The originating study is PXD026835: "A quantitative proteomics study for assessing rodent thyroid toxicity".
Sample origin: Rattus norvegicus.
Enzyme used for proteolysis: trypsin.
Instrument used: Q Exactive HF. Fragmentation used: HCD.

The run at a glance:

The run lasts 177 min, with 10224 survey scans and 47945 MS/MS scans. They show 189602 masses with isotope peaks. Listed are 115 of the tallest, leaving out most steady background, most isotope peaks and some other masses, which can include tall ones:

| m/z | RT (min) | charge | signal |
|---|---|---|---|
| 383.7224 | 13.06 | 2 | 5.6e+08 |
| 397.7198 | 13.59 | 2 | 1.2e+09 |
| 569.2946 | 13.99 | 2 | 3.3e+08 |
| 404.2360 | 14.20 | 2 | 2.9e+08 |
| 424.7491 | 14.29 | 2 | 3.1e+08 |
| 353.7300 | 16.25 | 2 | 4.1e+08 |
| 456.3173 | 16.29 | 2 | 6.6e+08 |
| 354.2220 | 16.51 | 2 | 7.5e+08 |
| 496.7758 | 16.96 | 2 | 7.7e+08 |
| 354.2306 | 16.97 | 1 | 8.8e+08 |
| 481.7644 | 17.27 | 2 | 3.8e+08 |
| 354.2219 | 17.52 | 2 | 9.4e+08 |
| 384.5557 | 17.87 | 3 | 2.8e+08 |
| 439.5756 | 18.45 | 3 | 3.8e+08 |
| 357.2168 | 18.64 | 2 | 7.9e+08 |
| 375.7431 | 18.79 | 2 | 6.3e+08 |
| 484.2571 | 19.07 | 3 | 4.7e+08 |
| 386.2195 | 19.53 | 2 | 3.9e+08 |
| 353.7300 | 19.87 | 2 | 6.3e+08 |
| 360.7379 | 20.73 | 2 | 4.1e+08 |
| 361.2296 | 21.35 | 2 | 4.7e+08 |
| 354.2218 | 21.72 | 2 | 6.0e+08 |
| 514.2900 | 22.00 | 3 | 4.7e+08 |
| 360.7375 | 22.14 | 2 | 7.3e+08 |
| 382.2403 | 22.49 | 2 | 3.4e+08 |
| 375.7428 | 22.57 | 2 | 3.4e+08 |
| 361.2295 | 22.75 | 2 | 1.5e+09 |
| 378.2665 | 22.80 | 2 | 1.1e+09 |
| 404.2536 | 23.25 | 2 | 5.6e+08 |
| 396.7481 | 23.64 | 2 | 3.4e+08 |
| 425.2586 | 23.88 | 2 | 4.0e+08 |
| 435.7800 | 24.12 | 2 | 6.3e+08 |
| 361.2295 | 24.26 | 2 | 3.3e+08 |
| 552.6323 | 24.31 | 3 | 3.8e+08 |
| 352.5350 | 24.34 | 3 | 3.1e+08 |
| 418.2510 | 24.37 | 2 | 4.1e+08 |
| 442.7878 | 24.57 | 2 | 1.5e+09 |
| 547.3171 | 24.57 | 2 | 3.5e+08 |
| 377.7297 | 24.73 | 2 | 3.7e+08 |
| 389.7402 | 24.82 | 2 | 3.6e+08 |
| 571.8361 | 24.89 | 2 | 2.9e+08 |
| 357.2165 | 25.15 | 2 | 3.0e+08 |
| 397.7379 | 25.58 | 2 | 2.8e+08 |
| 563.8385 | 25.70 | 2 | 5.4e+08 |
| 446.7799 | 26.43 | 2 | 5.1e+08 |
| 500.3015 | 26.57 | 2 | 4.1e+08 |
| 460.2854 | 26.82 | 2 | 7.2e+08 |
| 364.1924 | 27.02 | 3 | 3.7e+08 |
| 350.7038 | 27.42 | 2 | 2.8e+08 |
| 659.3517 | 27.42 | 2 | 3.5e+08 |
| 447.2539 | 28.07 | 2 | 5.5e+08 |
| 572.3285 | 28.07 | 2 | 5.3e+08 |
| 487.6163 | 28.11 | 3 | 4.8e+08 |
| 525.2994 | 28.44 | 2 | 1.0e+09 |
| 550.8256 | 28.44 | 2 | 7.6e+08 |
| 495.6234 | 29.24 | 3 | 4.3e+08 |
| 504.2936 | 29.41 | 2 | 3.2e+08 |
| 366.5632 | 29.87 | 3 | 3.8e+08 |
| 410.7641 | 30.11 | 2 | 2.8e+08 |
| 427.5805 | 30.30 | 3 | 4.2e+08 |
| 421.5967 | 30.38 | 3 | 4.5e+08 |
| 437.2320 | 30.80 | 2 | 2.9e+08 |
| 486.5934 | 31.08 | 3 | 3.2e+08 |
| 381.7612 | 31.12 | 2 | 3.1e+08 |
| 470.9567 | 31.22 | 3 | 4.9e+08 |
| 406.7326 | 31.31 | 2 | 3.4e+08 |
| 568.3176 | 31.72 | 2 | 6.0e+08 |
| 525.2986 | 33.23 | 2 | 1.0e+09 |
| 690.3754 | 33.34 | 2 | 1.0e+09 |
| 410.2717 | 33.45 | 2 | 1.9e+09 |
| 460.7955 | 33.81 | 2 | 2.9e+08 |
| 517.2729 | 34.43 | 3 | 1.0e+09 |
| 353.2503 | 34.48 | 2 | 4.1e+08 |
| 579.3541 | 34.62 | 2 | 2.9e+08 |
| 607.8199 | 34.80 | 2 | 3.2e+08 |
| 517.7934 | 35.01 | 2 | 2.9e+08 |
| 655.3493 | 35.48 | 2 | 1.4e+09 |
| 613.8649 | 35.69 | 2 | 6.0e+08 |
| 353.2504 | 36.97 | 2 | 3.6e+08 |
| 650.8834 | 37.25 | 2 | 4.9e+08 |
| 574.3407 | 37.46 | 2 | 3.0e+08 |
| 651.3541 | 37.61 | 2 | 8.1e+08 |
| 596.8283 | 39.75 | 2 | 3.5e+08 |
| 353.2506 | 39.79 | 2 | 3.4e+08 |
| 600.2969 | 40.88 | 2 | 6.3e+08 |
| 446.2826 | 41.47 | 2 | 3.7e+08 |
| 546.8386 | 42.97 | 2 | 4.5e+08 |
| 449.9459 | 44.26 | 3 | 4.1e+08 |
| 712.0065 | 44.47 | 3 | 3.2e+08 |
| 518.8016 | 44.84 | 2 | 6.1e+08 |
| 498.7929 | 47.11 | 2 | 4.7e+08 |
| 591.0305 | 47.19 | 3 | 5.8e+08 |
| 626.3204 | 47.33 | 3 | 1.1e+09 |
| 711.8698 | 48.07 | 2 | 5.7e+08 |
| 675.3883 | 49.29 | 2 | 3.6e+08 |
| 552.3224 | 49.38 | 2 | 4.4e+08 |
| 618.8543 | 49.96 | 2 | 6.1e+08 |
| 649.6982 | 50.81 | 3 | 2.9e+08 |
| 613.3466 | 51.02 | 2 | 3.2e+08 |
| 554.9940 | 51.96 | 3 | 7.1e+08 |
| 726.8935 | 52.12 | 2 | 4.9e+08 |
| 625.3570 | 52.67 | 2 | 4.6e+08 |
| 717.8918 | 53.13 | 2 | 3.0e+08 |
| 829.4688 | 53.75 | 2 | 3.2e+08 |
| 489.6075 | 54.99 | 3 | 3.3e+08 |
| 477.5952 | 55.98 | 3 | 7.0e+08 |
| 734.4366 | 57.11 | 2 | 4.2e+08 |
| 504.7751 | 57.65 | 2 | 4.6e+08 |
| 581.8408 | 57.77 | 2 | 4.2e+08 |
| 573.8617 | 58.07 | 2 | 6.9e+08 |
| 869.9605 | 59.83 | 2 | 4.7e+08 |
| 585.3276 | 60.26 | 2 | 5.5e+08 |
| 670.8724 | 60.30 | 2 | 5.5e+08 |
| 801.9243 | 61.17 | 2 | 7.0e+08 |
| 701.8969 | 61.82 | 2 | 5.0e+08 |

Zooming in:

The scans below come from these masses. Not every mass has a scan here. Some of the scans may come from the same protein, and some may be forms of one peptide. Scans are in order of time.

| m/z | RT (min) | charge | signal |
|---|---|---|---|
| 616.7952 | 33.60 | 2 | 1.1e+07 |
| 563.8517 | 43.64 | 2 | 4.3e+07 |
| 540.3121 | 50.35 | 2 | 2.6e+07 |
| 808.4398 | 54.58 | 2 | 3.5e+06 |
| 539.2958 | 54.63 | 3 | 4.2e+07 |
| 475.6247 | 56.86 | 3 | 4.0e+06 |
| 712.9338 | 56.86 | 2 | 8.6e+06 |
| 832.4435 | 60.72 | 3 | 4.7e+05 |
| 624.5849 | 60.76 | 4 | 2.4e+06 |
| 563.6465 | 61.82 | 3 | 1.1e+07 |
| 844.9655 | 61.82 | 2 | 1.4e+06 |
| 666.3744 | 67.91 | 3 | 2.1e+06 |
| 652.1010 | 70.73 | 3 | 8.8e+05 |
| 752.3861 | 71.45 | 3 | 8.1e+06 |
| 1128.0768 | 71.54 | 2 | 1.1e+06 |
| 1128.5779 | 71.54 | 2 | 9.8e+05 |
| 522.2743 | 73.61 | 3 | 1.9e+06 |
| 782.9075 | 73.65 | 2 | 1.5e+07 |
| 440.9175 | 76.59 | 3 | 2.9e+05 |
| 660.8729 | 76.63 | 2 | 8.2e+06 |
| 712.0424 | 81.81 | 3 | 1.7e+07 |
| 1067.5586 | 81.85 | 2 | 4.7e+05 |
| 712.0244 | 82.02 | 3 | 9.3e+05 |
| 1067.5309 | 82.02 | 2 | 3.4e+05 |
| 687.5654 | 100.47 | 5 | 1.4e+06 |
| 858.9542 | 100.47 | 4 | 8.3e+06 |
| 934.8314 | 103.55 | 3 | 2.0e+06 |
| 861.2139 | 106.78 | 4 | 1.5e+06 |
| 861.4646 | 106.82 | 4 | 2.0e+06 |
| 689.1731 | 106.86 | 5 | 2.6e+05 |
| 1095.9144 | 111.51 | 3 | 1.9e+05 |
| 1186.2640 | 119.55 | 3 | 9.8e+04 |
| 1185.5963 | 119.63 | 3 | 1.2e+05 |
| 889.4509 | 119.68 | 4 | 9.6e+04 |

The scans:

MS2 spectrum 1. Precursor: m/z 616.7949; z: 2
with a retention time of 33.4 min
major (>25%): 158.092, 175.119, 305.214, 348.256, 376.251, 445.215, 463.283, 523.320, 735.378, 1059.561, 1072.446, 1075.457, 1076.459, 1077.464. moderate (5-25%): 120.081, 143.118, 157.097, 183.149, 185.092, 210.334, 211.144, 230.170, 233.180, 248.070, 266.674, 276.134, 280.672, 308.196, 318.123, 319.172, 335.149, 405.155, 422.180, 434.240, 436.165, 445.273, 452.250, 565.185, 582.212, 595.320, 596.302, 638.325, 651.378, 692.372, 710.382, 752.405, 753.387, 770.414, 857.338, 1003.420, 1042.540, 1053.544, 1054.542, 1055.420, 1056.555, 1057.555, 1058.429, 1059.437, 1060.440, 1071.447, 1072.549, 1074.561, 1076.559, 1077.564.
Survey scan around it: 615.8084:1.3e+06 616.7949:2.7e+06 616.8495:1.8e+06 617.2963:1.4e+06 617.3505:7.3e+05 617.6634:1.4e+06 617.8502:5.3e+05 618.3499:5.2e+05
Annotation: 175.119 y1 +R | 335.149 y2 +C[Carbamidomethyl] | 422.180 y3 +S | 582.212 y4 +C[Carbamidomethyl] | 857.338 y6 +FQ | 376.251 b1 +[TMTpro]-A | 523.320 b2 +F | 651.378 b3 +Q | 158.092 y1-NH3 | 318.123 y2-NH3 | 405.155 y3-NH3 | 565.185 y4-NH3 | 348.256 a1 | 436.165 int(FQC[Carbamidomethyl]) | 120.081 immonium F | 305.214 intact tag
Proposed peptide: [TMTpro]-AFQC[Carbamidomethyl]SC[Carbamidomethyl]R
Match probability: 0.99
Source protein: Phenazine biosynthesis-like domain-containing protein (Pbld, Q68G31)

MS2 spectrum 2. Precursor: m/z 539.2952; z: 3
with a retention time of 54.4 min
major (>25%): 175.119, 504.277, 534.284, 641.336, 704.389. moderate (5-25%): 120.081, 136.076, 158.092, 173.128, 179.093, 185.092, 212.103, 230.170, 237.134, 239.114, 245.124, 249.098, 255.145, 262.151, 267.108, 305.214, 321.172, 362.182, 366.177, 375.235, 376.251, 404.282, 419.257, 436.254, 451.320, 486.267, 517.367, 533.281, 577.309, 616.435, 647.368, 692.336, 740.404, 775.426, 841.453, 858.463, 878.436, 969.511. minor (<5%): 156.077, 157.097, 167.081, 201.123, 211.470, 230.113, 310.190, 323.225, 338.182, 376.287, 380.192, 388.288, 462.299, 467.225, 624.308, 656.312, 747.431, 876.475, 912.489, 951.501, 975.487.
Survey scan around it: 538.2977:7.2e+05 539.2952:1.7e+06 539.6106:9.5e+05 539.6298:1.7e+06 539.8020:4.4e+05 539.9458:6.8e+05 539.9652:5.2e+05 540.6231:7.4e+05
Annotation: 175.119 y1 +R | 262.151 y2 +S | 375.235 y3 +L | 504.277 y4 +E | 641.336 y5 +H | 321.172 y5²⁺ | 740.404 y6 +V | 841.453 y7 +T | 912.489 y8 +A | 969.511 y9 +G | 419.257 b1 +[TMTpro]-N | 534.284 b2 +D | 647.368 b3 +I | 704.389 b4 +G | 775.426 b5 +A | 876.475 b6 +T | 158.092 y1-NH3 | 245.124 y2-NH3 | 486.267 y4-H2O | 624.308 y5-NH3 | 951.501 y9-H2O | 858.463 b6-H2O | 747.431 a5 | 173.128 int(TV-CO) | 201.123 int(TV) | 212.103 int(GAT-H2O) | 230.113 int(GAT) | 237.134 int(VH) | 239.114 int(HE-CO) | 249.098 int(HE-H2O) | 267.108 int(HE) | 338.182 int(TVH) | 362.182 int(HEL-H2O) | 366.177 int(VHE) | 380.192 int(HEL) | 467.225 int(TVHE) | 305.214 intact tag
Proposed peptide: [TMTpro]-NDIGATVHELSR
Match probability: 0.99
Source protein: Phenylalanine-4-hydroxylase (Pah, P04176)

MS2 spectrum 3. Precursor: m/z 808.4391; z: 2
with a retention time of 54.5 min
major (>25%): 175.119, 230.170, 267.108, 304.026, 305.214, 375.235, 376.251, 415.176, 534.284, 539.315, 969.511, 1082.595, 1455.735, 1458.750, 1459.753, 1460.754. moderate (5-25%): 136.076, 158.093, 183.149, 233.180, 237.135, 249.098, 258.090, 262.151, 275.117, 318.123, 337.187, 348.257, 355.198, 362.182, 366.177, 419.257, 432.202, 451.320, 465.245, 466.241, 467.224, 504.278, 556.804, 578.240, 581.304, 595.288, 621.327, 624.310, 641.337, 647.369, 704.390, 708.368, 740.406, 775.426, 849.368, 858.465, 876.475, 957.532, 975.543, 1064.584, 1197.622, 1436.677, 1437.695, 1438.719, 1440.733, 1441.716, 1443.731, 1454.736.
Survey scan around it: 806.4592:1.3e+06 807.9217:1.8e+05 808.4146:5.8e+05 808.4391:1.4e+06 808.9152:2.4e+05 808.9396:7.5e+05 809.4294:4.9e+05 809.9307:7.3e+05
Same neutral mass as scan 2, in a different charge state and at about the same time. Recurring here: that scan's b6, y1, y2, y3, y4, y5, y6 and y9.
Annotation: 175.119 y1 +R | 262.151 y2 +S | 375.235 y3 +L | 504.278 y4 +E | 641.337 y5 +H | 740.406 y6 +V | 969.511 y9 +GAT | 1082.595 y10 +I | 1197.622 y11 +D | 419.257 b1 +[TMTpro]-N | 534.284 b2 +D | 647.369 b3 +I | 704.390 b4 +G | 775.426 b5 +A | 876.475 b6 +T | 975.543 b7 +V | 556.804 b8²⁺ +H | 621.327 b9²⁺ +E | 158.093 y1-NH3 | 624.310 y5-NH3 | 1064.584 y10-H2O | 858.465 b6-H2O | 957.532 b7-H2O | 237.135 int(VH) | 249.098 int(HE-H2O) | 267.108 int(HE) | 366.177 int(VHE) | 467.224 int(TVHE) | 305.214 intact tag
Proposed peptide: [TMTpro]-NDIGATVHELSR
Match probability: 0.99
Source protein: Phenylalanine-4-hydroxylase (Pah, P04176)

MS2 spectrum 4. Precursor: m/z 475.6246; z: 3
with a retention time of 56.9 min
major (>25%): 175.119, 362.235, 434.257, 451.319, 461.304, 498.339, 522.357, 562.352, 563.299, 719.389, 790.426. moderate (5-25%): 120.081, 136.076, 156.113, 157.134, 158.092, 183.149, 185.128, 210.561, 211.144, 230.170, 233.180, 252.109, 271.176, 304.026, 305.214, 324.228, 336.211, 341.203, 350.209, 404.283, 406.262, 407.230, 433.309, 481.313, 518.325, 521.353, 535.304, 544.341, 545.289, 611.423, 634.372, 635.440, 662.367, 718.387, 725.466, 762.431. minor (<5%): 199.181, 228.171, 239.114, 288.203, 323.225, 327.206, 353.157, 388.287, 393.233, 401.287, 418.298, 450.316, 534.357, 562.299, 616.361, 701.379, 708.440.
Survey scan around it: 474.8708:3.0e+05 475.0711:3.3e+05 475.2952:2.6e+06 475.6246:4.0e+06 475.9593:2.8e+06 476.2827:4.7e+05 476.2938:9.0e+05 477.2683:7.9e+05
Annotation: 451.319 y1 +K[TMTpro] | 522.357 y2 +A | 635.440 y3 +L | 434.257 b1 +[TMTpro]-E | 563.299 b2 +E | 662.367 b3 +V | 719.389 b4 +G | 790.426 b5 +A | 433.309 y1-H2O | 545.289 b2-H2O | 701.379 b4-H2O | 406.262 a1 | 535.304 a2 | 634.372 a3 | 762.431 a5 | 157.134 int(AL-CO) | 185.128 int(AL) | 305.214 intact tag
Proposed peptide: [TMTpro]-EEVGALAK[TMTpro]
Match probability: 0.99
Source protein: Phenylalanine-4-hydroxylase (Pah, P04176)

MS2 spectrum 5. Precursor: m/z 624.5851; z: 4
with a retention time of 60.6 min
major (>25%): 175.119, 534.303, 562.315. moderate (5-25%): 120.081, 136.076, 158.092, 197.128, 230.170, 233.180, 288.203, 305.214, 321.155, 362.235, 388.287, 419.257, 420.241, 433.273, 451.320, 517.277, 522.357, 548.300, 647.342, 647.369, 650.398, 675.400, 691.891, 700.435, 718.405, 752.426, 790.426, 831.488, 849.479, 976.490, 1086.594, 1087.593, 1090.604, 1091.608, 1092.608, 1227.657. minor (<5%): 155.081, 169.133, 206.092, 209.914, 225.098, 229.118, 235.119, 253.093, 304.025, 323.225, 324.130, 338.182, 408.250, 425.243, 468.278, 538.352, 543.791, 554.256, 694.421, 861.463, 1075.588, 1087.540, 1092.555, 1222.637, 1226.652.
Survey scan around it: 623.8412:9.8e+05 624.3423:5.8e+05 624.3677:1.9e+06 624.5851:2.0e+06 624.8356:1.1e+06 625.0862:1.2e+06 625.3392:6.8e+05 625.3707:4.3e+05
Annotation: 175.119 y1 +R | 338.182 y2 +Y | 534.303 y4 +PV | 691.891 y9²⁺ | 362.235 b1 +[TMTpro]-G | 433.273 b2 +A | 562.315 b3 +E | 675.400 b4 +L | 790.426 b5 +D | 861.463 b6 +A | 976.490 b7 +D | 158.092 y1-NH3 | 321.155 y2-NH3 | 517.277 y4-NH3 | 155.081 int(PG) | 169.133 int(PV-CO) | 197.128 int(PV) | 225.098 int(DH-CO) | 229.118 int(LD) | 235.119 int(HP) | 253.093 int(DH) | 324.130 int(ADH) | 752.426 int(GFK[TMTpro]D) | 849.479 int(PGFK[TMTpro]D) | 120.081 immonium F | 136.076 immonium Y | 305.214 intact tag
Proposed peptide: [TMTpro]-GAELDADHPGFK[TMTpro]DPVYR
Match probability: 0.99
Source protein: Phenylalanine-4-hydroxylase (Pah, P04176)

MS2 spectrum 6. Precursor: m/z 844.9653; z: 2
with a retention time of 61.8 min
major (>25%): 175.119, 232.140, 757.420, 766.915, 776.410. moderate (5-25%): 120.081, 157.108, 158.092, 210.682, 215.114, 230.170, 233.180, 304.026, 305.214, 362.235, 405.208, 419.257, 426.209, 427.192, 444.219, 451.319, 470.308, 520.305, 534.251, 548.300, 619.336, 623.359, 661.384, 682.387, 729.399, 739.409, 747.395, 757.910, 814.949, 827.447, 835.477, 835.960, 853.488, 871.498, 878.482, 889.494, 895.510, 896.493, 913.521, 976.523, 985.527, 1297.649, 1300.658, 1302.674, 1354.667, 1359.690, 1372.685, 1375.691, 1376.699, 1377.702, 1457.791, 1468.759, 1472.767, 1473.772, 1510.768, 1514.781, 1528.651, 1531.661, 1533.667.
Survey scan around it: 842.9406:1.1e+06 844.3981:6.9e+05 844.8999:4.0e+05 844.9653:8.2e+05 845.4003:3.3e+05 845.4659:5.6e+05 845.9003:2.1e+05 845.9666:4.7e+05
Annotation: 175.119 y1 +R | 232.140 y2 +G | 444.219 y4 +PD | 913.521 y8 | 362.235 b1 +[TMTpro]-G | 419.257 b2 +G | 548.300 b3 +E | 661.384 b4 +L | 776.410 b5 +D | 889.494 b6 +I | 976.523 b7 +S | 623.359 b9²⁺ +LR | 1457.791 b11 +PD | 729.399 b11²⁺ | 757.910 b12²⁺ +G | 157.108 y1-H2O | 158.092 y1-NH3 | 215.114 y2-NH3 | 426.209 y4-H2O | 427.192 y4-NH3 | 895.510 y8-H2O | 896.493 y8-NH3 | 520.305 a3 | 835.960 precursor-H2O²⁺ | 470.308 int(ISLR) | 305.214 intact tag
Proposed peptide: [TMTpro]-GGELDISLRPDGR
Match probability: 0.99
Source protein: Phenazine biosynthesis-like domain-containing protein (Pbld, Q68G31)
Probably co-isolated: [TMTpro]-GGAEQFMEETER (2+, m/z 844.40): 405.208 y3 | 534.251 y4 | 619.336 b4 | 747.395 b5

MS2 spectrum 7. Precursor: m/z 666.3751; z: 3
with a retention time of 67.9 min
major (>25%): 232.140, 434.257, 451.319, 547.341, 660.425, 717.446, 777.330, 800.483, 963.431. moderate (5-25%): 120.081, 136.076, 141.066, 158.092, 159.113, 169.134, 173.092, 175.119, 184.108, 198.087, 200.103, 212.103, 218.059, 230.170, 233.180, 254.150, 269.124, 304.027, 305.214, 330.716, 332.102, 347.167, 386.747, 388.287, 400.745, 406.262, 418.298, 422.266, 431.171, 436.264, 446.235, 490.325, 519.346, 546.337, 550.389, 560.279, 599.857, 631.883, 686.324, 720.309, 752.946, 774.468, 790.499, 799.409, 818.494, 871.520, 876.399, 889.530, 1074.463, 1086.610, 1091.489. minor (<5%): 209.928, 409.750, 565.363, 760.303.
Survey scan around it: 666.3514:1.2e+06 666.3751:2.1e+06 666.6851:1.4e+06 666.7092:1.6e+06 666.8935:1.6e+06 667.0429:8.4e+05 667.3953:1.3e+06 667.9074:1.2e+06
Annotation: 175.119 y1 +R | 686.324 y5 | 799.409 y6 +I | 599.857 b5²⁺ | 158.092 y1-NH3 | 120.081 immonium F | 136.076 immonium Y | 305.214 intact tag
Proposed peptide: [TMTpro]-K[TMTpro]QFADIAYNYR
Match probability: 0.90
Source protein: Phenylalanine-4-hydroxylase (Pah, P04176)

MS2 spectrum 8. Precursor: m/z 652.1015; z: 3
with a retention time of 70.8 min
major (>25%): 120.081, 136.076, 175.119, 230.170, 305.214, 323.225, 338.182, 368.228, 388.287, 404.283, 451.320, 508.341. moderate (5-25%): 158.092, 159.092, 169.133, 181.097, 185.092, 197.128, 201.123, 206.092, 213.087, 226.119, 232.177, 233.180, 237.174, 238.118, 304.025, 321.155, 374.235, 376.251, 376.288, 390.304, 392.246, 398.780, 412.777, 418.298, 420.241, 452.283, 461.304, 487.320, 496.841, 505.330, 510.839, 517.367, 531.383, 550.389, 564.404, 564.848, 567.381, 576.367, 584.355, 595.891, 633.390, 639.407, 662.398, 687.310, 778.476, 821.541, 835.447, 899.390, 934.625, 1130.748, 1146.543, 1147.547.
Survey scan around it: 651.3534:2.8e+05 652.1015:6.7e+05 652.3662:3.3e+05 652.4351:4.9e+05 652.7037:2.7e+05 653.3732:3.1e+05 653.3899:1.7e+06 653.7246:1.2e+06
Annotation: 451.320 y1 +K[TMTpro] | 564.404 y2 +I | 821.541 y5 +GSI | 934.625 y6 +L | 1130.748 y8 +PV | 392.246 b1 +[TMTpro]-S | 412.777 b2²⁺ +K[TMTpro] | 461.304 b3²⁺ +P | 510.839 b4²⁺ +V | 567.381 b5²⁺ +L | 595.891 b6²⁺ +G | 639.407 b7²⁺ +S | 508.341 y7-H2O²⁺ | 305.214 intact tag
Proposed peptide: [TMTpro]-SK[TMTpro]PVLGSIIK[TMTpro]
Match probability: 0.99
Source protein: a variant or close relative of Phenylalanine-4-hydroxylase (Pah, P04176)

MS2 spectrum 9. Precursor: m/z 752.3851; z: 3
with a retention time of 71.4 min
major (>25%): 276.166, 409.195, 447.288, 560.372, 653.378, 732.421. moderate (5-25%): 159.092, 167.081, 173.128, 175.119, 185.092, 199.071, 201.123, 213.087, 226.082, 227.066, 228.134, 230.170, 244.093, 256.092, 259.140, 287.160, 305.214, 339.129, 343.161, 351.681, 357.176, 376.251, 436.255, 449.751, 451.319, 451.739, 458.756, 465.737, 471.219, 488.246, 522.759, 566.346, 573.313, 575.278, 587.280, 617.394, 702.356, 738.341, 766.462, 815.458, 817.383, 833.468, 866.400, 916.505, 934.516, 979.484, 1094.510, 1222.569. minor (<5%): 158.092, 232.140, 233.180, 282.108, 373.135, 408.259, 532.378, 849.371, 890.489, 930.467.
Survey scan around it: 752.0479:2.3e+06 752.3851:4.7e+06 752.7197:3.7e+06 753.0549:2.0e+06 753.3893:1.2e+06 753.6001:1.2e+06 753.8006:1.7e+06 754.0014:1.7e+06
Annotation: 175.119 y1 +R | 276.166 y2 +T | 488.246 y4 +PD | 575.278 y5 +S | 738.341 y6 +Y | 866.400 y7 +Q | 979.484 y8 +I | 1094.510 y9 +D | 1222.569 y10 +Q | 376.251 b1 +[TMTpro]-A | 447.288 b2 +A | 560.372 b3 +I | 617.394 b4 +G | 732.421 b5 +D | 833.468 b6 +T | 934.516 b7 +T | 158.092 y1-NH3 | 259.140 y2-NH3 | 471.219 y4-NH3 | 849.371 y7-NH3 | 815.458 b6-H2O | 916.505 b7-H2O | 532.378 a3 | 167.081 int(SP-H2O) | 173.128 int(TV-CO) | 185.092 int(SP) | 201.123 int(TV) | 213.087 int(PD) | 228.134 int(VQ) | 244.093 int(QD) | 343.161 int(VQD) | 357.176 int(QDI) | 305.214 intact tag
Proposed peptide: [TMTpro]-AAIGDTTVQDIQYSPDTR
Match probability: 0.99
Source protein: Phenazine biosynthesis-like domain-containing protein (Pbld, Q68G31)

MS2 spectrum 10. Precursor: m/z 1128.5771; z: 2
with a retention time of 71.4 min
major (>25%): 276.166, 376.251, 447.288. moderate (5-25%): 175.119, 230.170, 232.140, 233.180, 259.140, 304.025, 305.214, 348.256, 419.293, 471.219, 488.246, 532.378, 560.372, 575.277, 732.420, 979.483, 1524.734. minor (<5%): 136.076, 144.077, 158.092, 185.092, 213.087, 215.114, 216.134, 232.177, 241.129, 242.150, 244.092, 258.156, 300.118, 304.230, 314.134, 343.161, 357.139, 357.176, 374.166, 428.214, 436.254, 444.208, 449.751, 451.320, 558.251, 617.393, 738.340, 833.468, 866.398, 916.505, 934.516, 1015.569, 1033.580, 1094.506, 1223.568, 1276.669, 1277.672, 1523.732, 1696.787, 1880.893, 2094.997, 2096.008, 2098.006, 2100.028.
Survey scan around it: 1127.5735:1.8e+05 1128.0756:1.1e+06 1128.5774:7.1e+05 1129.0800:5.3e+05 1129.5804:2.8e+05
Annotation: 175.119 y1 +R | 276.166 y2 +T | 488.246 y4 +PD | 575.277 y5 +S | 738.340 y6 +Y | 866.398 y7 +Q | 979.483 y8 +I | 1094.506 y9 +D | 1523.732 y13 | 376.251 b1 +[TMTpro]-A | 447.288 b2 +A | 560.372 b3 +I | 617.393 b4 +G | 732.420 b5 +D | 833.468 b6 +T | 934.516 b7 +T | 1033.580 b8 +V | 1276.669 b10 +QD | 158.092 y1-NH3 | 258.156 y2-H2O | 259.140 y2-NH3 | 374.166 y3-NH3 | 471.219 y4-NH3 | 558.251 y5-NH3 | 916.505 b7-H2O | 1015.569 b8-H2O | 348.256 a1 | 419.293 a2 | 532.378 a3 | 185.092 int(SP) | 213.087 int(PD) | 242.150 int(IQ) | 244.092 int(QD) | 300.118 int(SPD) | 314.134 int(PDT) | 343.161 int(VQD) | 357.176 int(QDI) | 444.208 int(TVQD) | 136.076 immonium Y | 305.214 intact tag | 1277.672 b10 13C | 1524.734 y13 13C
Proposed peptide: [TMTpro]-AAIGDTTVQDIQYSPDTR via the M+1 peak
Match probability: 0.95
Source protein: Phenazine biosynthesis-like domain-containing protein (Pbld, Q68G31)

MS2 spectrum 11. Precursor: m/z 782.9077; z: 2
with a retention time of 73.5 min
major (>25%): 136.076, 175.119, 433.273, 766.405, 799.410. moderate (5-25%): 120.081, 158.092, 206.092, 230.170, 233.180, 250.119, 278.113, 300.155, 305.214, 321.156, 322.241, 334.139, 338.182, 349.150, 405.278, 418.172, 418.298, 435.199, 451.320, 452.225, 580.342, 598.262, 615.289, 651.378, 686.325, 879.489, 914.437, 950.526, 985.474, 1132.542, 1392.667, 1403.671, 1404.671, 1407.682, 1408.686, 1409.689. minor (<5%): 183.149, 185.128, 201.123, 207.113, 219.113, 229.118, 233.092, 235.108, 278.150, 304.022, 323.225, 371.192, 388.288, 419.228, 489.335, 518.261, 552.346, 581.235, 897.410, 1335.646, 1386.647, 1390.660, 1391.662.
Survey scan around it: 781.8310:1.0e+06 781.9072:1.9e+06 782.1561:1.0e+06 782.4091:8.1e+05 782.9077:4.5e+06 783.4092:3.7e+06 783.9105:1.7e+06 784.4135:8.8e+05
Relative to scan 7, the neutral mass is about 432.30 Da lighter. The peaks in common include scan 7's y1, y5 and y6.
Annotation: 175.119 y1 +R | 338.182 y2 +Y | 452.225 y3 +N | 615.289 y4 +Y | 686.325 y5 +A | 799.410 y6 +I | 914.437 y7 +D | 985.474 y8 +A | 1132.542 y9 +F | 433.273 b1 +[TMTpro]-Q | 580.342 b2 +F | 651.378 b3 +A | 766.405 b4 +D | 879.489 b5 +I | 950.526 b6 +A | 158.092 y1-NH3 | 321.156 y2-NH3 | 435.199 y3-NH3 | 598.262 y4-NH3 | 897.410 y7-NH3 | 405.278 a1 | 552.346 a2 | 185.128 int(IA) | 201.123 int(DI-CO) | 207.113 int(AY-CO) | 219.113 int(FA) | 229.118 int(DI) | 235.108 int(AY) | 250.119 int(YN-CO) | 278.113 int(YN) | 300.155 int(ADI) | 334.139 int(FAD) | 349.150 int(AYN) | 371.192 int(ADIA) | 120.081 immonium F | 136.076 immonium Y | 305.214 intact tag
Proposed peptide: [TMTpro]-QFADIAYNYR
Match probability: 0.99
Source protein: Phenylalanine-4-hydroxylase (Pah, P04176)

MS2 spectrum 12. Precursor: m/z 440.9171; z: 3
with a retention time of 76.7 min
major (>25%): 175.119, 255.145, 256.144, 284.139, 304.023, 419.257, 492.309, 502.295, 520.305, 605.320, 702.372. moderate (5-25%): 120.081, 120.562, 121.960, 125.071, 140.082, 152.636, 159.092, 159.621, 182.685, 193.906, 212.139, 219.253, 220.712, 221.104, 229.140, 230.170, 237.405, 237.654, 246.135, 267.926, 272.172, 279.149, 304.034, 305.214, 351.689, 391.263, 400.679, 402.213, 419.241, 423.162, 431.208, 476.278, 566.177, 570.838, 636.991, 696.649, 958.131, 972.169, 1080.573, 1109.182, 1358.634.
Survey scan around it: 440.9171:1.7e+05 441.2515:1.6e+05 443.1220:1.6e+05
Annotation: 175.119 y1 +R | 272.172 y2 +P | 419.241 y3 +F | 605.320 y4 +W | 702.372 y5 +P | 351.689 y5²⁺ | 419.257 b1 +[TMTpro]-N | 520.305 b2 +T | 255.145 y2-NH3 | 402.213 y3-NH3 | 502.295 b2-H2O | 391.263 a1 | 492.309 a2 | 256.144 int(PW-CO) | 284.139 int(PW) | 431.208 int(PWF) | 120.081 immonium F | 159.092 immonium W | 305.214 intact tag
Proposed peptide: [TMTpro]-NTVPWFPR
Match probability: 0.99
Source protein: Phenylalanine-4-hydroxylase (Pah, P04176)

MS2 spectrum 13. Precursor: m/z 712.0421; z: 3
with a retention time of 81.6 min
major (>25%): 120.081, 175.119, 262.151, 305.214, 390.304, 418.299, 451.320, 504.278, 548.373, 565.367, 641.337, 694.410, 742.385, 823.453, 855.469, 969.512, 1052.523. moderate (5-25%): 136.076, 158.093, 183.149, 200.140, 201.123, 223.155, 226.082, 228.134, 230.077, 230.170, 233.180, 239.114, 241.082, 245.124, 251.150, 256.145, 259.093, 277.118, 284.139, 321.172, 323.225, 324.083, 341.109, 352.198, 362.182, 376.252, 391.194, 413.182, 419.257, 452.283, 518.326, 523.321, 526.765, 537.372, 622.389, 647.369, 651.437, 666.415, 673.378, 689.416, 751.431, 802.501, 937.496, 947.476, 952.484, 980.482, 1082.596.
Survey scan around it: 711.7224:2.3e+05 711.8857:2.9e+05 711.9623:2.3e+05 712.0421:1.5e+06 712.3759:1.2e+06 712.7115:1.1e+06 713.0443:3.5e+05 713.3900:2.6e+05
Annotation: 175.119 y1 +R | 262.151 y2 +S | 391.194 y3 +E | 504.278 y4 +I | 641.337 y5 +H | 321.172 y5²⁺ | 742.385 y6 +T | 855.469 y7 +L | 969.512 y8 +N | 1082.596 y9 +I | 418.299 b1 +[TMTpro]-L | 565.367 b2 +F | 694.410 b3 +E | 823.453 b4 +E | 937.496 b5 +N | 1052.523 b6 +D | 158.093 y1-NH3 | 245.124 y2-NH3 | 952.484 y8-NH3 | 390.304 a1 | 537.372 a2 | 666.415 a3 | 200.140 int(IN-CO) | 223.155 int(HI-CO) | 228.134 int(IN) | 230.077 int(ND) | 239.114 int(TH) | 241.082 int(EE-H2O) | 251.150 int(HI) | 259.093 int(EE) | 277.118 int(FE) | 352.198 int(LTH) | 120.081 immonium F | 305.214 intact tag
Proposed peptide: [TMTpro]-LFEENDINLTHIESR
Match probability: 0.99
Source protein: Phenylalanine-4-hydroxylase (Pah, P04176)

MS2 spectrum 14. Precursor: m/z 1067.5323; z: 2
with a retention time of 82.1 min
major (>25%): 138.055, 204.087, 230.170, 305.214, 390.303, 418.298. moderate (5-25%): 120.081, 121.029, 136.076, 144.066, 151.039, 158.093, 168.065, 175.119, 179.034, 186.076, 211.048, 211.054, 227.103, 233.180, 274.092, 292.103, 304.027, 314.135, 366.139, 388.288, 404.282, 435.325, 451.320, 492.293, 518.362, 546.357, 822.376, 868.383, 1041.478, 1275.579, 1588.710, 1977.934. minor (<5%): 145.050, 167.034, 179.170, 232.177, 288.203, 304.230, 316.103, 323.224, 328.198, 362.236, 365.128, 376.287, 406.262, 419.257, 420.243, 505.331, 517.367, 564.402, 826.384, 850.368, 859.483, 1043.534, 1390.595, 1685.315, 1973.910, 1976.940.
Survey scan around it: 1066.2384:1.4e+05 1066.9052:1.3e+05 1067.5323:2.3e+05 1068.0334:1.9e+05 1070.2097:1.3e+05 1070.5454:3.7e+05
Annotation: 175.119 y1 +R | 288.203 y2 +L | 492.293 y4 +FG | 826.384 y7 +SSC[Carbamidomethyl] | 1041.478 y9 +SQ | 1275.579 y11 +SF | 1390.595 y12 +D | 1588.710 y14 +PT | 418.298 b1 +[TMTpro]-L | 546.357 b2 +Q | 859.483 b5 +PTD | 158.093 y1-NH3 | 328.198 y3-NH3 | 850.368 y15-NH3²⁺ | 390.303 a1 | 518.362 a2 | 314.135 int(PTD) | 365.128 int(C[Carbamidomethyl]FG) | 120.081 immonium F | 305.214 intact tag
Proposed peptide: [TMTpro]-LQPTDSFSQSSC[Carbamidomethyl]FGLR
Match probability: 0.99
Source protein: Phenazine biosynthesis-like domain-containing protein (Pbld, Q68G31)

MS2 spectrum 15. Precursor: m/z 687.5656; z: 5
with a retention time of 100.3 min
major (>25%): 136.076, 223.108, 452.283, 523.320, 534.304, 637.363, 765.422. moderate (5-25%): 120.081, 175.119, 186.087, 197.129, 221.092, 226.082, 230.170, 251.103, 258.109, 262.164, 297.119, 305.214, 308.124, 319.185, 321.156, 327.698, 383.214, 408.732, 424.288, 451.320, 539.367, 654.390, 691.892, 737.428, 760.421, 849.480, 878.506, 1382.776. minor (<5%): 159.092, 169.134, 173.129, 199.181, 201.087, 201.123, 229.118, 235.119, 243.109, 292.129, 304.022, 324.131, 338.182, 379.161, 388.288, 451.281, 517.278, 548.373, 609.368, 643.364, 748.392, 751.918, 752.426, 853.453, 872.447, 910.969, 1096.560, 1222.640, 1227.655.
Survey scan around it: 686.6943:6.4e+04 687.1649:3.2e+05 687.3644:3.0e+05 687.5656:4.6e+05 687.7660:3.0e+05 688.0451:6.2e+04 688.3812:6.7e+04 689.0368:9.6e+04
Annotation: 175.119 y1 +R | 338.182 y2 +Y | 534.304 y4 +PV | 643.364 y8²⁺ | 1382.776 y9 +P | 691.892 y9²⁺ | 760.421 y10²⁺ +H | 853.453 y12²⁺ +AD | 910.969 y13²⁺ +D | 452.283 b1 +[TMTpro]-F | 523.320 b2 +A | 637.363 b3 +N | 765.422 b4 +Q | 878.506 b5 +I | 321.156 y2-NH3 | 517.278 y4-NH3 | 748.392 b4-NH3 | 424.288 a1 | 609.368 a3 | 737.428 a4 | 169.134 int(PV-CO) | 173.129 int(LS-CO) | 186.087 int(AN) | 197.129 int(PV) | 201.087 int(AE) | 201.123 int(LS) | 221.092 int(YG) | 223.108 int(SY-CO) | 229.118 int(LD) | 235.119 int(HP) | 243.109 int(NQ) | 251.103 int(SY) | 258.109 int(GAE) | 292.129 int(YGA) | 308.124 int(SYG) | 324.131 int(ADH) | 379.161 int(SYGA) | 752.426 int(GFK[TMTpro]D) | 849.480 int(PGFK[TMTpro]D) | 120.081 immonium F | 136.076 immonium Y | 305.214 intact tag
Proposed peptide: [TMTpro]-FANQILSYGAELDADHPGFK[TMTpro]DPVYR via the M+2 peak
Match probability: 0.99
Source protein: Phenylalanine-4-hydroxylase (Pah, P04176)

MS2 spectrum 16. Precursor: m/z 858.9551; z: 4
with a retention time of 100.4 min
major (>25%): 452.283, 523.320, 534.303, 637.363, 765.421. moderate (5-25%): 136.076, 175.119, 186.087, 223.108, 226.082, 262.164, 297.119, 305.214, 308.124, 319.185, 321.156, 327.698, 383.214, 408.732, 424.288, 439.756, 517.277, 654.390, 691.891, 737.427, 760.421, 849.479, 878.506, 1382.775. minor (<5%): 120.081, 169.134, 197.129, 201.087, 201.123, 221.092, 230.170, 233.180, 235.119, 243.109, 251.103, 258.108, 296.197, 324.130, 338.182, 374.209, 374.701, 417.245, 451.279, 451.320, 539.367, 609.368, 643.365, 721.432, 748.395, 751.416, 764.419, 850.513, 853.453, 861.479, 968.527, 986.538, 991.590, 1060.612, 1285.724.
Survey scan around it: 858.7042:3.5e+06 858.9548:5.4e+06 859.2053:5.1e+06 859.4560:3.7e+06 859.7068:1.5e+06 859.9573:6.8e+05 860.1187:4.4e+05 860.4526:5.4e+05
Annotation: 175.119 y1 +R | 338.182 y2 +Y | 534.303 y4 +PV | 1285.724 y8 | 643.365 y8²⁺ | 1382.775 y9 +P | 691.891 y9²⁺ | 760.421 y10²⁺ +H | 853.453 y12²⁺ +AD | 452.283 b1 +[TMTpro]-F | 523.320 b2 +A | 637.363 b3 +N | 765.421 b4 +Q | 878.506 b5 +I | 991.590 b6 +L | 321.156 y2-NH3 | 517.277 y4-NH3 | 751.416 y10-H2O²⁺ | 748.395 b4-NH3 | 861.479 b5-NH3 | 1060.612 b7-H2O | 424.288 a1 | 609.368 a3 | 737.427 a4 | 850.513 a5 | 169.134 int(PV-CO) | 186.087 int(AN) | 197.129 int(PV) | 201.087 int(AE) | 201.123 int(LS) | 221.092 int(YG) | 223.108 int(SY-CO) | 235.119 int(HP) | 243.109 int(NQ) | 251.103 int(SY) | 258.108 int(GAE) | 308.124 int(SYG) | 324.130 int(ADH) | 849.479 int(PGFK[TMTpro]D) | 120.081 immonium F | 136.076 immonium Y | 305.214 intact tag
Proposed peptide: [TMTpro]-FANQILSYGAELDADHPGFK[TMTpro]DPVYR via the M+1 peak
Match probability: 0.99
Source protein: Phenylalanine-4-hydroxylase (Pah, P04176)

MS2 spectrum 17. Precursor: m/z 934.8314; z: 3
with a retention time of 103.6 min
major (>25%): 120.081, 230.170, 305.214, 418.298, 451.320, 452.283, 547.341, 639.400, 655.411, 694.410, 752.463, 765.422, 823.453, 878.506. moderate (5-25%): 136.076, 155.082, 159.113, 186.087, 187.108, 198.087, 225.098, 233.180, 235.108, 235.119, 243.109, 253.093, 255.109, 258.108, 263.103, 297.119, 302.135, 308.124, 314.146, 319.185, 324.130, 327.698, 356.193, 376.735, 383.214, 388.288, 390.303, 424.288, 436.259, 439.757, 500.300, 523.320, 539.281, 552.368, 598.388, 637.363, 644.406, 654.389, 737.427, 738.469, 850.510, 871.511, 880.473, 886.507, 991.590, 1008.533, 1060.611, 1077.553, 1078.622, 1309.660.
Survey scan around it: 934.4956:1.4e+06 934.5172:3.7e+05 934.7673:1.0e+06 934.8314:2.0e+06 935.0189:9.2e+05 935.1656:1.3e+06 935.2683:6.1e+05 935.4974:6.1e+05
Annotation: 451.320 y1 +K[TMTpro] | 598.388 y2 +F | 655.411 y3 +G | 752.463 y4 +P | 376.735 y4²⁺ | 452.283 b1 +[TMTpro]-F | 523.320 b2 +A | 637.363 b3 +N | 765.422 b4 +Q | 878.506 b5 +I | 991.590 b6 +L | 1078.622 b7 +S | 1060.611 b7-H2O | 424.288 a1 | 737.427 a4 | 850.510 a5 | 155.082 int(PG) | 186.087 int(AN) | 225.098 int(DH-CO) | 235.119 int(HP) | 243.109 int(NQ) | 253.093 int(DH) | 258.108 int(GAE) | 308.124 int(SYG) | 314.146 int(ANQ) | 324.130 int(ADH) | 356.193 int(NQI) | 120.081 immonium F | 136.076 immonium Y | 305.214 intact tag
Proposed peptide: [TMTpro]-FANQILSYGAELDADHPGFK[TMTpro] via the M+1 peak
Match probability: 0.99
Source protein: Phenylalanine-4-hydroxylase (Pah, P04176)

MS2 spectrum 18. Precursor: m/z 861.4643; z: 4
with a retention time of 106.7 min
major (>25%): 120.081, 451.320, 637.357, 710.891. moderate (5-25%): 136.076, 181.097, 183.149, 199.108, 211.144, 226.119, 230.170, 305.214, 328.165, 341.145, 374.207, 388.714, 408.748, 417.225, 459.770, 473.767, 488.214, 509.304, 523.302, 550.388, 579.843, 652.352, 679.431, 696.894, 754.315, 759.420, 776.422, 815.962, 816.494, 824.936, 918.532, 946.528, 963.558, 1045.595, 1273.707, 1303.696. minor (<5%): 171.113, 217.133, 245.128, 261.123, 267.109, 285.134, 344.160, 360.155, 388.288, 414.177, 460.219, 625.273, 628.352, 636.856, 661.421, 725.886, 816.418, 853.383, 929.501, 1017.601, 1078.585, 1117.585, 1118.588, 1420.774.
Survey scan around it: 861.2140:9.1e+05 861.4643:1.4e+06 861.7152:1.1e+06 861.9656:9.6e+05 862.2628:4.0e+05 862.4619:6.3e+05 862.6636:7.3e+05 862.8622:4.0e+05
Annotation: 451.320 y1 +K[TMTpro] | 550.388 y2 +V | 679.431 y3 +E | 816.494 y4 +H | 408.748 y4²⁺ | 963.558 y5 +F | 1078.585 y6 +D | 1303.696 y8 +PQ | 652.352 y8²⁺ | 725.886 y9²⁺ +F | 824.936 y11²⁺ +PT | 776.422 b4 | 388.714 b4²⁺ | 417.225 b5²⁺ +G | 946.528 b6 +I | 473.767 b6²⁺ | 1045.595 b7 +V | 523.302 b7²⁺ | 579.843 b8²⁺ +L | 1273.707 b9 +D | 637.357 b9²⁺ | 1420.774 b10 +F | 710.891 b10²⁺ | 759.420 b11²⁺ +P | 815.962 b12²⁺ +L | 661.421 y3-H2O | 816.418 b5-NH3 | 929.501 b6-NH3 | 628.352 b9-H2O²⁺ | 918.532 a6 | 1017.601 a7 | 171.113 int(GI) | 181.097 int(PT-H2O) | 183.149 int(PL-CO) | 199.108 int(PT) | 211.144 int(PL) | 217.133 int(FP-CO) | 226.119 int(PQ) | 245.128 int(FP) | 261.123 int(YP) | 267.109 int(HE) | 285.134 int(FH) | 341.145 int(PQD) | 360.155 int(DFP) | 374.207 int(PLY) | 414.177 int(FHE) | 488.214 int(FPQD) | 625.273 int(PQDFH) | 754.315 int(PQDFHE) | 120.081 immonium F | 136.076 immonium Y | 305.214 intact tag
Proposed peptide: [TMTpro]-RAEDGIVLDFPLYPTFPQDFHEVK[TMTpro] via the M+1 peak
Match probability: 0.99
Source protein: Phenazine biosynthesis-like domain-containing protein (Pbld, Q68G31)

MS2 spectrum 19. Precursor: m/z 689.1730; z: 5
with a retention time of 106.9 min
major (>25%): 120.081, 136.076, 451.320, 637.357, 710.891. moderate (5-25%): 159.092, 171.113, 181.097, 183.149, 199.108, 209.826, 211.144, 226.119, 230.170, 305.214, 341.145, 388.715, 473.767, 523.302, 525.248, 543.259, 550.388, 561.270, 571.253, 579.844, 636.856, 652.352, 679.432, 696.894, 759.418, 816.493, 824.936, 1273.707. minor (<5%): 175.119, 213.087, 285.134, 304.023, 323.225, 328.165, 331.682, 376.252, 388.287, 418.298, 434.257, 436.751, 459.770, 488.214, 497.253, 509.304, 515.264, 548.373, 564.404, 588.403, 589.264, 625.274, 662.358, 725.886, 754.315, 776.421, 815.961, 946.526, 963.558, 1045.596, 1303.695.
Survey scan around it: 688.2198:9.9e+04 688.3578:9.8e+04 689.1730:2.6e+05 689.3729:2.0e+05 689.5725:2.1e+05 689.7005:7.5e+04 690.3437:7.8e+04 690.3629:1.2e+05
Annotation: 451.320 y1 +K[TMTpro] | 550.388 y2 +V | 679.432 y3 +E | 816.493 y4 +H | 963.558 y5 +F | 1303.695 y8 +PQD | 652.352 y8²⁺ | 725.886 y9²⁺ +F | 824.936 y11²⁺ +PT | 776.421 b4 | 388.715 b4²⁺ | 946.526 b6 +GI | 473.767 b6²⁺ | 1045.596 b7 +V | 523.302 b7²⁺ | 579.844 b8²⁺ +L | 1273.707 b9 +D | 637.357 b9²⁺ | 710.891 b10²⁺ +F | 759.418 b11²⁺ +P | 815.961 b12²⁺ +L | 171.113 int(GI) | 181.097 int(PT-H2O) | 183.149 int(PL-CO) | 199.108 int(PT) | 211.144 int(PL) | 226.119 int(PQ) | 285.134 int(FH) | 341.145 int(PQD) | 488.214 int(FPQD) | 625.274 int(PQDFH) | 754.315 int(PQDFHE) | 120.081 immonium F | 136.076 immonium Y | 305.214 intact tag
Proposed peptide: [TMTpro]-RAEDGIVLDFPLYPTFPQDFHEVK[TMTpro]
Match probability: 0.98
Source protein: Phenazine biosynthesis-like domain-containing protein (Pbld, Q68G31)

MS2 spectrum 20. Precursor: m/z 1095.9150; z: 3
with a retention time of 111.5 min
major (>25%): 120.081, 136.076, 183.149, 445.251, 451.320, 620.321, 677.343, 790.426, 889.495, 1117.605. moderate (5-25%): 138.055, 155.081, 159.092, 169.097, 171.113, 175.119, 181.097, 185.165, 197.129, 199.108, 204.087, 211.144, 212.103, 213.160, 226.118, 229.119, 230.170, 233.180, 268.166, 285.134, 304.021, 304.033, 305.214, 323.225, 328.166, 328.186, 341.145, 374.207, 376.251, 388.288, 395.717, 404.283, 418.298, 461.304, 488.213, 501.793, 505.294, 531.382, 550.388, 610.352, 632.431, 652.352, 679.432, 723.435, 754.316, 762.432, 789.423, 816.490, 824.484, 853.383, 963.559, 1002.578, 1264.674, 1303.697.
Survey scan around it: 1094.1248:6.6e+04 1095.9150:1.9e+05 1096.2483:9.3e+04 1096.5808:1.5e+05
Against scan 19, this peptide measures about 156.11 Da lighter. The peaks in common include scan 19's y1, y2, y3, y4, y5, y8 and y8²⁺. Shifted by that mass: scan 19's b4 to 620.321 (b3 here), b6 to 790.426 (b5 here), b7 to 889.495 (b6 here), b9 to 1117.605 (b8 here).
Annotation: 451.320 y1 +K[TMTpro] | 550.388 y2 +V | 679.432 y3 +E | 816.490 y4 +H | 963.559 y5 +F | 1303.697 y8 +PQD | 652.352 y8²⁺ | 376.251 b1 +[TMTpro]-A | 505.294 b2 +E | 620.321 b3 +D | 677.343 b4 +G | 790.426 b5 +I | 889.495 b6 +V | 1002.578 b7 +L | 1117.605 b8 +D | 1264.674 b9 +F | 762.432 a5 | 171.113 int(GI) | 181.097 int(PT-H2O) | 183.149 int(PL-CO) | 185.165 int(IV-CO) | 199.108 int(PT) | 211.144 int(PL) | 213.160 int(IV) | 226.118 int(PQ) | 229.119 int(LD) | 285.134 int(FH) | 328.186 int(VLD) | 341.145 int(PQD) | 374.207 int(PLY) | 488.213 int(FPQD) | 754.316 int(PQDFHE) | 120.081 immonium F | 136.076 immonium Y | 305.214 intact tag
Proposed peptide: [TMTpro]-AEDGIVLDFPLYPTFPQDFHEVK[TMTpro]
Match probability: 0.99
Source protein: Phenazine biosynthesis-like domain-containing protein (Pbld, Q68G31)

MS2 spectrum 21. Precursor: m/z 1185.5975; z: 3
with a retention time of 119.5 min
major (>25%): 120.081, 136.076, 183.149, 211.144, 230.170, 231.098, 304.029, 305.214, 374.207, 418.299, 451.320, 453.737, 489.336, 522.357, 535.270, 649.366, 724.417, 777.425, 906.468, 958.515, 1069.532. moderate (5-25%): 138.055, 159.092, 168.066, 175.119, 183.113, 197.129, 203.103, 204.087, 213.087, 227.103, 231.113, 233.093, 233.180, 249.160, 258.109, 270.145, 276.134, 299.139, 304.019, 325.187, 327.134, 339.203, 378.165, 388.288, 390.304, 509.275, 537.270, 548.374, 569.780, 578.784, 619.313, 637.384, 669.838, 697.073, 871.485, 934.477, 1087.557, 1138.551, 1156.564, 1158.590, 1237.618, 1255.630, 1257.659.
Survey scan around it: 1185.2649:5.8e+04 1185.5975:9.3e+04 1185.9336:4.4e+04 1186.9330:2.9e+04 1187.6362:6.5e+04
Annotation: 451.320 y1 +K[TMTpro] | 522.357 y2 +A | 637.384 y3 +D | 724.417 y4 +S | 871.485 y5 +F | 958.515 y6 +S | 1087.557 y7 +E | 1158.590 y8 +A | 1257.659 y9 +V | 418.299 b1 +[TMTpro]-I | 489.336 b2 +A | 649.366 b3 +C[Carbamidomethyl] | 777.425 b4 +Q | 906.468 b5 +E | 1069.532 b6 +Y | 1156.564 b7 +S | 1255.630 b8 +V | 1138.551 b7-H2O | 1237.618 b8-H2O | 390.304 a1 | 183.149 int(PL-CO) | 203.103 int(TE-CO) | 211.144 int(PL) | 213.087 int(TE-H2O) | 231.098 int(TE) | 258.109 int(QE) | 276.134 int(FQ) | 299.139 int(YY-CO) | 327.134 int(YY) | 339.203 int(QPL) | 374.207 int(PLY) | 378.165 int(TEF) | 537.270 int(PLYY) | 120.081 immonium F | 136.076 immonium Y | 305.214 intact tag
Proposed peptide: [TMTpro]-IAC[Carbamidomethyl]QEYSVTEFQPLYYVAESFSDAK[TMTpro] via the M+1 peak
Match probability: 0.99
Source protein: a variant or close relative of Phenylalanine-4-hydroxylase (Pah, P04176)

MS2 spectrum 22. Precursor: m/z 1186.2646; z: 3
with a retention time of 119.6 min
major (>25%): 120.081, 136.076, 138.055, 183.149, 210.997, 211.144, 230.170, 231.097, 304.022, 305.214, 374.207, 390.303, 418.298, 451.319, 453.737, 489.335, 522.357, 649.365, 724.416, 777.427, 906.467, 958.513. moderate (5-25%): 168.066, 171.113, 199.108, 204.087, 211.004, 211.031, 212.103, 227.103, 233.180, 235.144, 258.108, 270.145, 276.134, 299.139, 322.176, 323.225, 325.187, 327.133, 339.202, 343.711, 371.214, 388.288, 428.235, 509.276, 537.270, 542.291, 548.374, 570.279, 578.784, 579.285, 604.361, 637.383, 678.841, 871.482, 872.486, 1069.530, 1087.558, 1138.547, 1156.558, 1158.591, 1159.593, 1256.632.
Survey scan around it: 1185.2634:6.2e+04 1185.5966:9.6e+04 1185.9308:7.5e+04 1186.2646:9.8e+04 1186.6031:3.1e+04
Annotation: 451.319 y1 +K[TMTpro] | 522.357 y2 +A | 637.383 y3 +D | 724.416 y4 +S | 871.482 y5 +F | 958.513 y6 +S | 1087.558 y7 +E | 1158.591 y8 +A | 418.298 b1 +[TMTpro]-I | 489.335 b2 +A | 649.365 b3 +C[Carbamidomethyl] | 777.427 b4 +Q | 906.467 b5 +E | 1069.530 b6 +Y | 1156.558 b7 +S | 1138.547 b7-H2O | 390.303 a1 | 171.113 int(VA) | 183.149 int(PL-CO) | 211.144 int(PL) | 231.097 int(TE) | 258.108 int(QE) | 276.134 int(FQ) | 299.139 int(YY-CO) | 327.133 int(YY) | 339.202 int(QPL) | 374.207 int(PLY) | 537.270 int(PLYY) | 120.081 immonium F | 136.076 immonium Y | 305.214 intact tag | 872.486 y5 13C | 1159.593 y8 13C
Proposed peptide: [TMTpro]-IAC[Carbamidomethyl]QEYSVTEFQPLYYVAESFSDAK[TMTpro] via the M+3 peak
Match probability: 0.99
Source protein: a variant or close relative of Phenylalanine-4-hydroxylase (Pah, P04176)

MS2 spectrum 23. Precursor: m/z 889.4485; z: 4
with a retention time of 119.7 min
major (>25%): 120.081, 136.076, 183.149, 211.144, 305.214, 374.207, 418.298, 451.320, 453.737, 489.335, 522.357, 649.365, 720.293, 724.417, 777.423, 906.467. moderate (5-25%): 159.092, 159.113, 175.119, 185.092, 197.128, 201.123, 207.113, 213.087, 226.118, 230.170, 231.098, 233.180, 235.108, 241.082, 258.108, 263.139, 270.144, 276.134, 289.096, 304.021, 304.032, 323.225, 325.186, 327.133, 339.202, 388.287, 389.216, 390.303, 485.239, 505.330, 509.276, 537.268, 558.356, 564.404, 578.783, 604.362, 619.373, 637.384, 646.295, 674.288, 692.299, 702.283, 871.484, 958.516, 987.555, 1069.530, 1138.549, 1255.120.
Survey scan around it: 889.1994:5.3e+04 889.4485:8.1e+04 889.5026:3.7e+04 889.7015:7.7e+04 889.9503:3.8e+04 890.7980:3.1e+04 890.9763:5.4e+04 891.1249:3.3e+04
Annotation: 451.320 y1 +K[TMTpro] | 522.357 y2 +A | 637.384 y3 +D | 724.417 y4 +S | 871.484 y5 +F | 958.516 y6 +S | 418.298 b1 +[TMTpro]-I | 489.335 b2 +A | 649.365 b3 +C[Carbamidomethyl] | 777.423 b4 +Q | 906.467 b5 +E | 1069.530 b6 +Y | 505.330 y2-NH3 | 619.373 y3-H2O | 1138.549 b7-H2O | 390.303 a1 | 183.149 int(PL-CO) | 201.123 int(VT) | 207.113 int(SF-CO) | 211.144 int(PL) | 213.087 int(TE-H2O) | 226.118 int(QP) | 231.098 int(TE) | 235.108 int(SF) | 258.108 int(QE) | 263.139 int(YV) | 276.134 int(FQ) | 289.096 int(C[Carbamidomethyl]Q) | 327.133 int(YY) | 339.202 int(QPL) | 374.207 int(PLY) | 537.268 int(PLYY) | 120.081 immonium F | 136.076 immonium Y | 305.214 intact tag
Proposed peptide: [TMTpro]-IAC[Carbamidomethyl]QEYSVTEFQPLYYVAESFSDAK[TMTpro] via the M+1 peak
Match probability: 0.99
Source protein: a variant or close relative of Phenylalanine-4-hydroxylase (Pah, P04176)

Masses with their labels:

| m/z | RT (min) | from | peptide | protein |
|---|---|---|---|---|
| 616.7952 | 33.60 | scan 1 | [TMTpro]-AFQC[Carbamidomethyl]SC[Carbamidomethyl]R | Pbld |
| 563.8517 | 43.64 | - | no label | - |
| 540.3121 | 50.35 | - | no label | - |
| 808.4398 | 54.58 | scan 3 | [TMTpro]-NDIGATVHELSR | Pah |
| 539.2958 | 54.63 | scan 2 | [TMTpro]-NDIGATVHELSR | Pah |
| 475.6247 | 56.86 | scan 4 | [TMTpro]-EEVGALAK[TMTpro] | Pah |
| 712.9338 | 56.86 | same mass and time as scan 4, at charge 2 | [TMTpro]-EEVGALAK[TMTpro] | Pah |
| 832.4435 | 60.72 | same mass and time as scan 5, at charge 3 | [TMTpro]-GAELDADHPGFK[TMTpro]DPVYR | Pah |
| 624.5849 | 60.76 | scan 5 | [TMTpro]-GAELDADHPGFK[TMTpro]DPVYR | Pah |
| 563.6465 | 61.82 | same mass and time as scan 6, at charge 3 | [TMTpro]-GGELDISLRPDGR | Pbld |
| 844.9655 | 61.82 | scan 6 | [TMTpro]-GGELDISLRPDGR | Pbld |
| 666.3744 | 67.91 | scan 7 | [TMTpro]-K[TMTpro]QFADIAYNYR | Pah |
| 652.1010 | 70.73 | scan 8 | [TMTpro]-SK[TMTpro]PVLGSIIK[TMTpro] | a variant or close relative of Pah |
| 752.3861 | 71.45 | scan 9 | [TMTpro]-AAIGDTTVQDIQYSPDTR | Pbld |
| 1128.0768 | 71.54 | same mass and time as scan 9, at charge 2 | [TMTpro]-AAIGDTTVQDIQYSPDTR | Pbld |
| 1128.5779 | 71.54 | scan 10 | [TMTpro]-AAIGDTTVQDIQYSPDTR via the M+1 peak | Pbld |
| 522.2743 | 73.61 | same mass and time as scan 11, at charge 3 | [TMTpro]-QFADIAYNYR | Pah |
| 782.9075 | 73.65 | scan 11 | [TMTpro]-QFADIAYNYR | Pah |
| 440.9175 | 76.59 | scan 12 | [TMTpro]-NTVPWFPR | Pah |
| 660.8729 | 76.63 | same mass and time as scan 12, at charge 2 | [TMTpro]-NTVPWFPR | Pah |
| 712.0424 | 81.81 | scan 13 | [TMTpro]-LFEENDINLTHIESR | Pah |
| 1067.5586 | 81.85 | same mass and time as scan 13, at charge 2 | [TMTpro]-LFEENDINLTHIESR | Pah |
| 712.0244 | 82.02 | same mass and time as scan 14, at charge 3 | [TMTpro]-LQPTDSFSQSSC[Carbamidomethyl]FGLR | Pbld |
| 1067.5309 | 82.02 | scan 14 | [TMTpro]-LQPTDSFSQSSC[Carbamidomethyl]FGLR | Pbld |
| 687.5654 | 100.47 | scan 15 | [TMTpro]-FANQILSYGAELDADHPGFK[TMTpro]DPVYR via the M+2 peak | Pah |
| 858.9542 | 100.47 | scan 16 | [TMTpro]-FANQILSYGAELDADHPGFK[TMTpro]DPVYR via the M+1 peak | Pah |
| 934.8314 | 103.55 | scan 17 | [TMTpro]-FANQILSYGAELDADHPGFK[TMTpro] via the M+1 peak | Pah |
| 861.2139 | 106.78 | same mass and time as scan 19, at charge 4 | [TMTpro]-RAEDGIVLDFPLYPTFPQDFHEVK[TMTpro] | Pbld |
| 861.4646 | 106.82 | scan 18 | [TMTpro]-RAEDGIVLDFPLYPTFPQDFHEVK[TMTpro] via the M+1 peak | Pbld |
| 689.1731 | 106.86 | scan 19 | [TMTpro]-RAEDGIVLDFPLYPTFPQDFHEVK[TMTpro] | Pbld |
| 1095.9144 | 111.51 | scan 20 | [TMTpro]-AEDGIVLDFPLYPTFPQDFHEVK[TMTpro] | Pbld |
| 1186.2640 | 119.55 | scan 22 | [TMTpro]-IAC[Carbamidomethyl]QEYSVTEFQPLYYVAESFSDAK[TMTpro] via the M+3 peak | a variant or close relative of Pah |
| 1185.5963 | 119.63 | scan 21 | [TMTpro]-IAC[Carbamidomethyl]QEYSVTEFQPLYYVAESFSDAK[TMTpro] via the M+1 peak | a variant or close relative of Pah |
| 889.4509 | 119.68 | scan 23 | [TMTpro]-IAC[Carbamidomethyl]QEYSVTEFQPLYYVAESFSDAK[TMTpro] via the M+1 peak | a variant or close relative of Pah |

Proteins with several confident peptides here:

- Scans 1, 6, 9, 10, 14, 18, 19 and 20: 6 peptides of Phenazine biosynthesis-like domain-containing protein (Pbld, Q68G31). These scans cover residues 53-68, 114-137, 142-159 and 252-271 of its 288 residues.
- Scans 2, 3, 4, 5, 7, 8, 11, 12, 13, 15, 16, 17, 21, 22 and 23: 11 peptides of Phenylalanine-4-hydroxylase (Pah, P04176) or of its close relatives.